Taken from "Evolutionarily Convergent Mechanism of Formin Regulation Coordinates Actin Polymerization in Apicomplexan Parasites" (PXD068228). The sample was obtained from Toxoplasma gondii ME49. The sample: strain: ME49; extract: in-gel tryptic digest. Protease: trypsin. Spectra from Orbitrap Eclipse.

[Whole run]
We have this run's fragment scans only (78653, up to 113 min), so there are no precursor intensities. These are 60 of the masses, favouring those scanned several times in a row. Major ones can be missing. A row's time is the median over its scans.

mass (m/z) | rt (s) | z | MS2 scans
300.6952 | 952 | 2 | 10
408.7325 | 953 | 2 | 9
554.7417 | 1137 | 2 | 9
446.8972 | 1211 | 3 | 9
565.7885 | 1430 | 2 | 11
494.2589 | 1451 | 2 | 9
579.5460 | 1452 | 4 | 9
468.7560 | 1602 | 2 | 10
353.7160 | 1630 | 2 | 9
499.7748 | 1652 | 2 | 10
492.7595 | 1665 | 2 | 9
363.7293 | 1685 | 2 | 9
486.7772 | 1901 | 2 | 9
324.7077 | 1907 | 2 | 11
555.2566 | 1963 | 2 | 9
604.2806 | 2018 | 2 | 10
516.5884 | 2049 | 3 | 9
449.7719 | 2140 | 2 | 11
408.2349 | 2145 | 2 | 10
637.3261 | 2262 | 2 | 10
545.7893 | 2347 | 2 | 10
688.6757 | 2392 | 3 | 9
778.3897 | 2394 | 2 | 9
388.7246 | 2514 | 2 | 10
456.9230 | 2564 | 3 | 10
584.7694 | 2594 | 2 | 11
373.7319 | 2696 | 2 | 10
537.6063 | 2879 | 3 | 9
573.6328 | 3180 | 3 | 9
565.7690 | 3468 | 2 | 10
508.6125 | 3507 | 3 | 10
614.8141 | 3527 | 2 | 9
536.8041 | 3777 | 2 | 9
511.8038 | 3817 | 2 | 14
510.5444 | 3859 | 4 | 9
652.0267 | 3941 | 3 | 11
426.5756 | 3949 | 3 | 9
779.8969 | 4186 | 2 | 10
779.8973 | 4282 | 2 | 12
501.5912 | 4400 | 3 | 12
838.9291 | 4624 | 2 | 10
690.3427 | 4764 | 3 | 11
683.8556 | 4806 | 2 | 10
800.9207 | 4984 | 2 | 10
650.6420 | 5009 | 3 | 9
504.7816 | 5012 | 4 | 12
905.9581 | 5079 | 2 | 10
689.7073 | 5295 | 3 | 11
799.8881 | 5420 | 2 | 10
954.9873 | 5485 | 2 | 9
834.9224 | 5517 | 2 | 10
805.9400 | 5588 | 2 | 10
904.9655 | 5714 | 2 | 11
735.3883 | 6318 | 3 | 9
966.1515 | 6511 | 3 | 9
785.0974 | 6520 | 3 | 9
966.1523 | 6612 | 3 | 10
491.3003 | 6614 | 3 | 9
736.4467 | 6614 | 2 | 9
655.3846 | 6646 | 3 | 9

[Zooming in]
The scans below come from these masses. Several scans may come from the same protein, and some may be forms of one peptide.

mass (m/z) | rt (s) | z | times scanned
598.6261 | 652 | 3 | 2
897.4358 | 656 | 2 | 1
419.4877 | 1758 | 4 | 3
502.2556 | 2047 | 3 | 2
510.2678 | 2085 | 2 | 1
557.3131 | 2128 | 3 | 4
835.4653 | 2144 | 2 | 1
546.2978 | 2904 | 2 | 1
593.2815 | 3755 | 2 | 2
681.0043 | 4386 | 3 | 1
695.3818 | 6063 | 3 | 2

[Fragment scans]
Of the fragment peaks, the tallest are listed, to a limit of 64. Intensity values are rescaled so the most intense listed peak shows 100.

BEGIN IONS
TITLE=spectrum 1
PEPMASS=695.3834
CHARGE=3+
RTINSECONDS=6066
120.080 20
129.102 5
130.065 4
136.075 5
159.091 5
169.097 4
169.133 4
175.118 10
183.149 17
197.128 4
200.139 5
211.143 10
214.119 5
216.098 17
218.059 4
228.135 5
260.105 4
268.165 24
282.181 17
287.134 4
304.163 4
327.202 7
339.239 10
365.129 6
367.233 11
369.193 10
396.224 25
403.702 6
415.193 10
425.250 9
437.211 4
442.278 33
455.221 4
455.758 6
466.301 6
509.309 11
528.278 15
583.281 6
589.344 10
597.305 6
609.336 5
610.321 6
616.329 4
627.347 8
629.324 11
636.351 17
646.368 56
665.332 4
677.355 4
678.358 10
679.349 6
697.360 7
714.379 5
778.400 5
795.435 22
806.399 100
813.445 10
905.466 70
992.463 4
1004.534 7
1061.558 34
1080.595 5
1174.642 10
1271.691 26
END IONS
Sequence: NTAQIVSVPLGVVC[Carbamidomethyl]GFPVAR
Certainty: 0.99
Other possibilities: -
From: ABC transporter ATM1 (TGME49_269000, S8EXU2)
Ion assignments: 120.080 = imm. F, 169.133 = int. VP-CO, 175.118 = y1, 183.149 = int. PL-CO, 197.128 = int. VP, 211.143 = int. PL, 216.098 = b2, 218.059 = int. C[Carbamidomethyl]G, 260.105 = int. VC[Carbamidomethyl], 268.165 = int. PLG, 287.134 = b3, 365.129 = int. C[Carbamidomethyl]GF, 367.233 = int. VPLG, 403.702 = y7^2, 415.193 = b4, 425.250 = y4-NH3, 442.278 = y4, 466.301 = int. PLGVV, 528.278 = b5, 589.344 = y5, 609.336 = b6-H2O, 610.321 = b6-NH3, 627.347 = b6, 636.351 = y12^2, 646.368 = y6, 714.379 = b7, 795.435 = b8-H2O, 806.399 = y7, 813.445 = b8, 905.466 = y8, 1004.534 = y9, 1061.558 = y10, 1080.595 = b11, 1174.642 = y11, 1271.691 = y12

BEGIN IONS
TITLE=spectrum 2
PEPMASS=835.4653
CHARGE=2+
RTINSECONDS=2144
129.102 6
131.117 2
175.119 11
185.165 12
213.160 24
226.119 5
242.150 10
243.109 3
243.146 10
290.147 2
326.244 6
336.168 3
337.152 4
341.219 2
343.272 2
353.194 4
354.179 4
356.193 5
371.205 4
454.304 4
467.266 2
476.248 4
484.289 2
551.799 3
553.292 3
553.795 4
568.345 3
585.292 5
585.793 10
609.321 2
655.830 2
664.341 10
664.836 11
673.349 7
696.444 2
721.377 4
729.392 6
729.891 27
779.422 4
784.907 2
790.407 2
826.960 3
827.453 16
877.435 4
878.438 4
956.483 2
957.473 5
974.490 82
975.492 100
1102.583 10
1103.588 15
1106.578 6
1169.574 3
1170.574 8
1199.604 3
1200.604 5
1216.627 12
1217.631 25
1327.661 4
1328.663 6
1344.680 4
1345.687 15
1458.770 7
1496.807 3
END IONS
Sequence: LVIQNKPSTNVSVDR
Certainty: 0.99
Other possibilities: -
From: Uncharacterized protein (TGME49_289970, S8F3D1)
Ion assignments: 175.119 = y1, 185.165 = a2, 213.160 = b2, 290.147 = y2, 326.244 = b3, 341.219 = int. VIQ, 356.193 = int. IQN, 371.205 = y3-H2O, 454.304 = b4, 476.248 = y4, 484.289 = int. IQNK, 551.799 = y10^2, 568.345 = b5, 664.341 = y12-NH3^2, 696.444 = b6, 729.392 = y13^2, 790.407 = y7, 826.960 = precursor-NH3^2, 877.435 = y8, 878.438 = y8 isotope, 956.483 = y9-H2O, 957.473 = y9-NH3, 974.490 = y9, 975.492 = y9 isotope, 1102.583 = y10, 1199.604 = y11-NH3, 1216.627 = y11, 1327.661 = y12-NH3, 1344.680 = y12

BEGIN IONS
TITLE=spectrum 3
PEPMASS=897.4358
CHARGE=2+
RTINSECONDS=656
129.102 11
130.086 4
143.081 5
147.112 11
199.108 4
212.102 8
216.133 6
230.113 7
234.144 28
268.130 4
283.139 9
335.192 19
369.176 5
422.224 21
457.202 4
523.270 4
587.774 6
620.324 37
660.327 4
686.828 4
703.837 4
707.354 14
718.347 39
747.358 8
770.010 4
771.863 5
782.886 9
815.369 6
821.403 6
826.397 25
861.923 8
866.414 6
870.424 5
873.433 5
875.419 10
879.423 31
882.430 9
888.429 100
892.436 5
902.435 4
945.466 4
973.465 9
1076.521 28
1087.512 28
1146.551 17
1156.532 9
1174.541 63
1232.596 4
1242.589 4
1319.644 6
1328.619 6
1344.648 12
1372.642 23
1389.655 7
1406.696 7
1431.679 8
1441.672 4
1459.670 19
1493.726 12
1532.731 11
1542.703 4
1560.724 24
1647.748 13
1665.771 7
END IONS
Sequence: AASASSSRPSANSPTSTSK
Certainty: 0.99
Other possibilities: -
From: Uncharacterized protein (TGME49_289970, S8F3D1)
Ion assignments: 129.102 = y1-H2O, 130.086 = y1-NH3, 143.081 = b2, 147.112 = y1, 199.108 = int. PT, 212.102 = b3-H2O, 216.133 = y2-H2O, 230.113 = b3, 234.144 = y2, 283.139 = b4-H2O, 335.192 = y3, 422.224 = y4, 457.202 = b6-H2O, 523.270 = y5, 587.774 = b13^2, 620.324 = y6, 660.327 = y13^2, 686.828 = b15^2, 703.837 = y14^2, 707.354 = y7, 718.347 = b8, 747.358 = y15^2, 771.863 = b17-H2O^2, 782.886 = y16^2, 815.369 = b18-H2O^2, 821.403 = y8, 826.397 = y17^2, 861.923 = y18^2, 875.419 = y9-NH3, 888.429 = precursor-H2O^2, 892.436 = y9, 902.435 = b10, 945.466 = a11, 973.465 = b11, 1076.521 = y11, 1087.512 = b12, 1146.551 = a13, 1156.532 = b13-H2O, 1174.541 = b13, 1319.644 = y13, 1344.648 = a15, 1372.642 = b15, 1389.655 = y14-NH3, 1406.696 = y14, 1431.679 = a16, 1441.672 = b16-H2O, 1459.670 = b16, 1493.726 = y15, 1532.731 = a17, 1542.703 = b17-H2O, 1560.724 = b17, 1647.748 = b18

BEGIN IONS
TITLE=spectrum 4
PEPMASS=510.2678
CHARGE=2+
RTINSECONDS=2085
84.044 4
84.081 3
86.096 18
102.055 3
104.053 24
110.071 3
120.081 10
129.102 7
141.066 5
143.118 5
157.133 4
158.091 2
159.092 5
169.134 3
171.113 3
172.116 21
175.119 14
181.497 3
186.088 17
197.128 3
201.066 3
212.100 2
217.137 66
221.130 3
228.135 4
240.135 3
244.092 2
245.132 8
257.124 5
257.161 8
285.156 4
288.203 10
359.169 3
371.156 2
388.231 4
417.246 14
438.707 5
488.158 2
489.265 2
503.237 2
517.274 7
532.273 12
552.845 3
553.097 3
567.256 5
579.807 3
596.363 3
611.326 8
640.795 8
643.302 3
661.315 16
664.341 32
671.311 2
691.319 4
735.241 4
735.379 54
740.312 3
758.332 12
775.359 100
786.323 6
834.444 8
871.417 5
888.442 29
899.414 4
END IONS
Sequence: GGAVAFENVR
Certainty: 0.99
Other possibilities: -
From: ABC transporter ATM1 (TGME49_269000, S8EXU2)
Ion assignments: 84.044 = imm. E-H2O, 102.055 = imm. E, 120.081 = imm. F, 158.091 = a3, 175.119 = y1, 186.088 = b3, 228.135 = int. GAV, 257.161 = y2-NH3, 285.156 = b4, 388.231 = y3, 517.274 = y4, 664.341 = y5, 735.379 = y6, 834.444 = y7

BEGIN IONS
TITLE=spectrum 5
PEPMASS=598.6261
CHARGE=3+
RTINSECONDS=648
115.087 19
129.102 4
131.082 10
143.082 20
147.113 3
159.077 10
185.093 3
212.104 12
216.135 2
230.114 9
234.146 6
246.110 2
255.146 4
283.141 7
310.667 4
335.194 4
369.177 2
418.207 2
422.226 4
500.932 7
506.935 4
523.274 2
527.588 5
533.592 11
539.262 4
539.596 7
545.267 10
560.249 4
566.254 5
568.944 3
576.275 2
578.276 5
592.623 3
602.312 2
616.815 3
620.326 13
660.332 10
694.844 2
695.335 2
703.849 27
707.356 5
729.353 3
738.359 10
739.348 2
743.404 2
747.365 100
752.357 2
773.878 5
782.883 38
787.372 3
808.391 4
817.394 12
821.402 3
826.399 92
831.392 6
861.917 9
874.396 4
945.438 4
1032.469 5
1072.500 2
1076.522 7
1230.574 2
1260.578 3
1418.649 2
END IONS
Same neutral mass as scan 3, at another charge and at about the same time. Recurring here: that scan's y8, y11, y13^2, y14^2, y15^2, y16^2, y17^2 and y18^2.
Sequence: AASASSSRPSANSPTSTSK
Certainty: 0.99
Other possibilities: -
From: Uncharacterized protein (TGME49_289970, S8F3D1)
Ion assignments: 115.087 = a2, 129.102 = y1-H2O, 131.082 = int. AS-CO, 143.082 = b2, 147.113 = y1, 159.077 = int. AS, 185.093 = int. PS, 212.104 = b3-H2O, 216.135 = y2-H2O, 230.114 = b3, 234.146 = y2, 246.110 = int. SAS, 283.141 = b4-H2O, 310.667 = y6^2, 335.194 = y3, 418.207 = int. SSSR, 422.226 = y4, 523.274 = y5, 592.623 = precursor-H2O^3, 602.312 = y6-H2O, 616.815 = y12^2, 620.326 = y6, 660.332 = y13^2, 694.844 = y14-H2O^2, 695.335 = y14-NH3^2, 703.849 = y14^2, 707.356 = y7, 738.359 = y15-H2O^2, 747.365 = y15^2, 773.878 = y16-H2O^2, 782.883 = y16^2, 817.394 = y17-H2O^2, 821.402 = y8, 826.399 = y17^2, 861.917 = y18^2, 1076.522 = y11

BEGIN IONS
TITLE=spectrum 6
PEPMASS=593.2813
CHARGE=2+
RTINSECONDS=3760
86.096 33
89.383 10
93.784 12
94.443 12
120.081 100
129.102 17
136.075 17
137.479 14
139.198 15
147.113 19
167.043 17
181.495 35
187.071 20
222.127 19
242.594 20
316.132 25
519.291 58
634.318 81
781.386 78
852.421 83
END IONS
Sequence: EGFAFDGSSIR
Certainty: 0.99
Other possibilities: -
From: Lengsin (TGME49_273490, A0A125YZH5)
Ion assignments: 86.096 = imm. L/I, 120.081 = imm. F, 187.071 = b2, 316.132 = b3-H2O, 519.291 = y5, 634.318 = y6, 781.386 = y7, 852.421 = y8

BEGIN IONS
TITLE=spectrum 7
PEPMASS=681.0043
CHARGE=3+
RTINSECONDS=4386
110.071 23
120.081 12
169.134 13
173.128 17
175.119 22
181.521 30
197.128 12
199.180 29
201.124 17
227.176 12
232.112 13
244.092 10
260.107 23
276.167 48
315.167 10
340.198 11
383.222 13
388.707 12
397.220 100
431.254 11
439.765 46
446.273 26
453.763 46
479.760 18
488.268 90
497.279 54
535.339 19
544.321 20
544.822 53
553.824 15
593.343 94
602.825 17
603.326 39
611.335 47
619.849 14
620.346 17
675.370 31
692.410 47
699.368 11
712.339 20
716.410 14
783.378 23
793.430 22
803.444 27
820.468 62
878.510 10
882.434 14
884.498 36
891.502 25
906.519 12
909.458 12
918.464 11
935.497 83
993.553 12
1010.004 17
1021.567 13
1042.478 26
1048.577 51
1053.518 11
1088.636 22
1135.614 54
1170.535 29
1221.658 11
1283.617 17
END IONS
Sequence: VC[Carbamidomethyl]NSLALLQC[Carbamidomethyl]VASHPDTR
Certainty: 0.90
Other possibilities: -
From: Cell differentiation protein RCD1 (TGME49_258980, A0A125YIK8)
Ion assignments: 110.071 = imm. H, 175.119 = y1, 232.112 = a2, 260.107 = b2, 276.167 = y2, 712.339 = y6, 783.378 = y7, 1042.478 = y9, 1170.535 = y10, 1283.617 = y11

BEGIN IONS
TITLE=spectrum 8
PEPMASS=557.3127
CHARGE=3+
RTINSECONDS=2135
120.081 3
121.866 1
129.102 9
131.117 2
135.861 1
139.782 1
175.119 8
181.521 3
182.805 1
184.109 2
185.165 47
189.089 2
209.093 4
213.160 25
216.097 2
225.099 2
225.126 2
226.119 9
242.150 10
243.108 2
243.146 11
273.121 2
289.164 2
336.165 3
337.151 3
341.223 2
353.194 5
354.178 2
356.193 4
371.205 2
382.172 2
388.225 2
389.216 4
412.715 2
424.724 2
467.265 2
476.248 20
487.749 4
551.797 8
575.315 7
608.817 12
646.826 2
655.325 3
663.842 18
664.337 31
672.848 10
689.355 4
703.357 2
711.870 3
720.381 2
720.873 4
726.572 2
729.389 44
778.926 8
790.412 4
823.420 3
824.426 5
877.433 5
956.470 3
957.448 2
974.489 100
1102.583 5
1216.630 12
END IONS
The same neutral mass as scan 2, in a different charge state and at about the same time. Shared peaks include scan 2's y4, y7, y8, y9, y10, y10^2, y11 and y13^2.
Sequence: LVIQNKPSTNVSVDR
Certainty: 0.99
Other possibilities: -
From: Uncharacterized protein (TGME49_289970, S8F3D1)
Ion assignments: 175.119 = y1, 185.165 = a2, 189.089 = int. ST, 213.160 = b2, 216.097 = int. TN, 242.150 = int. IQ, 243.108 = int. QN, 243.146 = int. NK, 273.121 = y2-NH3, 356.193 = int. IQN, 371.205 = y3-H2O, 389.216 = y3, 476.248 = y4, 487.749 = y9^2, 551.797 = y10^2, 575.315 = y5, 608.817 = y11^2, 663.842 = y12-H2O^2, 664.337 = y12-NH3^2, 672.848 = y12^2, 689.355 = y6, 720.381 = y13-H2O^2, 720.873 = y13-NH3^2, 729.389 = y13^2, 778.926 = y14^2, 790.412 = y7, 877.433 = y8, 974.489 = y9, 1102.583 = y10, 1216.630 = y11

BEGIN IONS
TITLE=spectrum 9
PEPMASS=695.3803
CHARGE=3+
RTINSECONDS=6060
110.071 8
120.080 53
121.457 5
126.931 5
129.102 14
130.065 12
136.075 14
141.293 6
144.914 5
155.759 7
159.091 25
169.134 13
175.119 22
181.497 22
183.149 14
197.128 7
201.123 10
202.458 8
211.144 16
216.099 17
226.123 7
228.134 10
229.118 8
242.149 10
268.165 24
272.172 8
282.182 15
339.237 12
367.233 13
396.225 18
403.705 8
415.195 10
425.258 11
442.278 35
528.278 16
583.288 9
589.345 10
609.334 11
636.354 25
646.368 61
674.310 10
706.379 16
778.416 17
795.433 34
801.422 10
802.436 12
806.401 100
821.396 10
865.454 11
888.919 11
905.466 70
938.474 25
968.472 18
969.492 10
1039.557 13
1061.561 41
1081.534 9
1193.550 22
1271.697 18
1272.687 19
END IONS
The same precursor as scan 1 and at about the same time. Shared peaks include that scan's y5, y6, y7, y7^2, y8, y10, y12 and y12^2.
Sequence: NTAQIVSVPLGVVC[Carbamidomethyl]GFPVAR
Certainty: 0.99
Other possibilities: -
From: ABC transporter ATM1 (TGME49_269000, S8EXU2)
Ion assignments: 120.080 = imm. F, 169.134 = int. VP-CO, 175.119 = y1, 183.149 = int. PL-CO, 197.128 = int. VP, 211.144 = int. PL, 216.099 = b2, 242.149 = int. QI, 268.165 = int. PLG, 367.233 = int. VPLG, 403.705 = y7^2, 415.195 = b4, 425.258 = y4-NH3, 442.278 = y4, 528.278 = b5, 589.345 = y5, 609.334 = b6-H2O, 636.354 = y12^2, 646.368 = y6, 795.433 = b8-H2O, 806.401 = y7, 905.466 = y8, 1061.561 = y10, 1271.697 = y12

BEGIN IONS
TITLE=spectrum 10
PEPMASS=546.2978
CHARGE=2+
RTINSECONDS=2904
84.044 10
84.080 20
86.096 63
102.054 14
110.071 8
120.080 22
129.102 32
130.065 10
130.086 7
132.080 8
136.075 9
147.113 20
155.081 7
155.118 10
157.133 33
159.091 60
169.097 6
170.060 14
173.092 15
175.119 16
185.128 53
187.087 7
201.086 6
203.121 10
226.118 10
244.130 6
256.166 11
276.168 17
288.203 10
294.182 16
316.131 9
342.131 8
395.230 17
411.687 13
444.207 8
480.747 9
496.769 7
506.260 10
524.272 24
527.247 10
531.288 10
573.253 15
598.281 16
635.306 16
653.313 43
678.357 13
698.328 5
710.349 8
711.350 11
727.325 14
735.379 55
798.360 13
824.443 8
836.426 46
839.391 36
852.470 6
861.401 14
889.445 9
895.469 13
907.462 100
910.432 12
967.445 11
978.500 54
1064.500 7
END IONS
Sequence: IAATGFNELR
Certainty: 0.99
Other possibilities: -
From: ABC transporter ATM1 (TGME49_269000, S8EXU2)
Ion assignments: 84.044 = imm. E-H2O, 86.096 = imm. L/I, 102.054 = imm. E, 120.080 = imm. F, 155.081 = int. AT-H2O, 157.133 = a2, 173.092 = int. AT, 175.119 = y1, 185.128 = b2, 226.118 = int. AAT-H2O, 244.130 = int. AAT, 256.166 = b3, 288.203 = y2, 480.747 = y9-H2O^2, 531.288 = y4, 678.357 = y5, 735.379 = y6, 836.426 = y7, 889.445 = y8-H2O, 907.462 = y8, 978.500 = y9

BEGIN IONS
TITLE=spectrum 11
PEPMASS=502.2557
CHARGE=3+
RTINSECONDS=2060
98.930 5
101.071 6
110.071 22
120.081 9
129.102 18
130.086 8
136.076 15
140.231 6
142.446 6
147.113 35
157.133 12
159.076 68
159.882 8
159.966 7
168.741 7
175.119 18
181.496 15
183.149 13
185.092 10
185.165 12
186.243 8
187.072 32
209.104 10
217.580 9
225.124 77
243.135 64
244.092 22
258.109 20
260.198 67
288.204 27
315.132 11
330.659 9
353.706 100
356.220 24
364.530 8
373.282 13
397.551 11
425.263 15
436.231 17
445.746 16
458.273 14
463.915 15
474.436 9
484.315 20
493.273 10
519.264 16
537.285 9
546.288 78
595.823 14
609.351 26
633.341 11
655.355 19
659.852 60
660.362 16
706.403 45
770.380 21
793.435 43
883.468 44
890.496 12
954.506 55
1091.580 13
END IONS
Sequence: DAGAVHALDTEHLR
Certainty: 0.99
Other possibilities: -
From: ABC transporter ATM1 (TGME49_269000, S8EXU2)
Ion assignments: 110.071 = imm. H, 159.076 = a2, 175.119 = y1, 187.072 = b2, 244.092 = b3, 288.204 = y2, 315.132 = b4, 425.263 = y3, 463.915 = y13^3, 537.285 = y4-NH3, 546.288 = y9^2, 595.823 = y10^2, 655.355 = y5, 659.852 = y12^2, 770.380 = y6, 883.468 = y7, 954.506 = y8, 1091.580 = y9

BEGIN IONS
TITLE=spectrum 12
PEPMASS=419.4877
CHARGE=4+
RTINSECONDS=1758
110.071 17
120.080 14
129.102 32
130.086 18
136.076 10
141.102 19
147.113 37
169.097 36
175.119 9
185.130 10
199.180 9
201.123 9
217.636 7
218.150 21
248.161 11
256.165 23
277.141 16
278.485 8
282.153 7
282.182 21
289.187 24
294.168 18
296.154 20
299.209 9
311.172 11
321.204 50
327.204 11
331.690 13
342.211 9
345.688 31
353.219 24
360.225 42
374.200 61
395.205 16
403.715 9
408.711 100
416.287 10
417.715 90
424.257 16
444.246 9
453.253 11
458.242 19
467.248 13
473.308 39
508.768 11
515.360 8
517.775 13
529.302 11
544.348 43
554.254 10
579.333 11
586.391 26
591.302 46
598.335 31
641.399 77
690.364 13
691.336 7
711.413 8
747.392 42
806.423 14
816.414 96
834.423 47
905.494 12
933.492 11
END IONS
Sequence: HRPAEVGSVTPAIAAAK
Certainty: 0.99
Other possibilities: -
From: Uncharacterized protein (TGME49_289970, S8F3D1)
Ion assignments: 110.071 = imm. H, 129.102 = y1-H2O, 130.086 = y1-NH3, 141.102 = int. PA-CO, 147.113 = y1, 169.097 = int. PA, 185.130 = int. AI, 201.123 = y2-NH3, 218.150 = y2, 256.165 = int. AIA, 277.141 = b2-NH3, 282.182 = int. PAI, 289.187 = y3, 294.168 = b2, 296.154 = b5^2, 321.204 = y7^2, 327.204 = int. AIAA, 345.688 = b6^2, 353.219 = int. PAIA, 360.225 = y4, 374.200 = b7^2, 408.711 = b8-H2O^2, 417.715 = b8^2, 424.257 = int. PAIAA, 444.246 = b4-H2O, 458.242 = b9-H2O^2, 467.248 = b9^2, 473.308 = y5, 508.768 = b10-H2O^2, 517.775 = b10^2, 544.348 = y6, 591.302 = b5, 598.335 = y13-H2O^2, 641.399 = y7, 690.364 = b6, 747.392 = b7, 806.423 = a8, 816.414 = b8-H2O, 834.423 = b8, 905.494 = a9, 933.492 = b9

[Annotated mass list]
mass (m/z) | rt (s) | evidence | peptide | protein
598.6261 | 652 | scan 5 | AASASSSRPSANSPTSTSK | Uncharacterized protein (S8F3D1)
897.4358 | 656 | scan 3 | AASASSSRPSANSPTSTSK | Uncharacterized protein (S8F3D1)
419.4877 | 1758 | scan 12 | HRPAEVGSVTPAIAAAK | Uncharacterized protein (S8F3D1)
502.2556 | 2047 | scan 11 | DAGAVHALDTEHLR | TGME49_269000
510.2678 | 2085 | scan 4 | GGAVAFENVR | TGME49_269000
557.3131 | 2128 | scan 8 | LVIQNKPSTNVSVDR | Uncharacterized protein (S8F3D1)
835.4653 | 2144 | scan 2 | LVIQNKPSTNVSVDR | Uncharacterized protein (S8F3D1)
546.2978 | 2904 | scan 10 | IAATGFNELR | TGME49_269000
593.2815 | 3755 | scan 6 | EGFAFDGSSIR | Lengsin (A0A125YZH5)
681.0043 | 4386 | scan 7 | VC[Carbamidomethyl]NSLALLQC[Carbamidomethyl]VASHPDTR | Cell differentiation protein RCD1 (A0A125YIK8)
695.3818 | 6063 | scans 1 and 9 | NTAQIVSVPLGVVC[Carbamidomethyl]GFPVAR | TGME49_269000

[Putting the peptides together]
- Scans 1, 4, 9, 10 and 11: 4 peptides of ABC transporter ATM1 (TGME49_269000, S8EXU2). These scans cover residues 556-599 and 854-863 of its 1130 residues.
- Scans 2, 3, 5, 8 and 12: 3 peptides of Uncharacterized protein (TGME49_289970, S8F3D1). These scans cover residues 38-54, 61-75 and 185-203 of its 232 residues.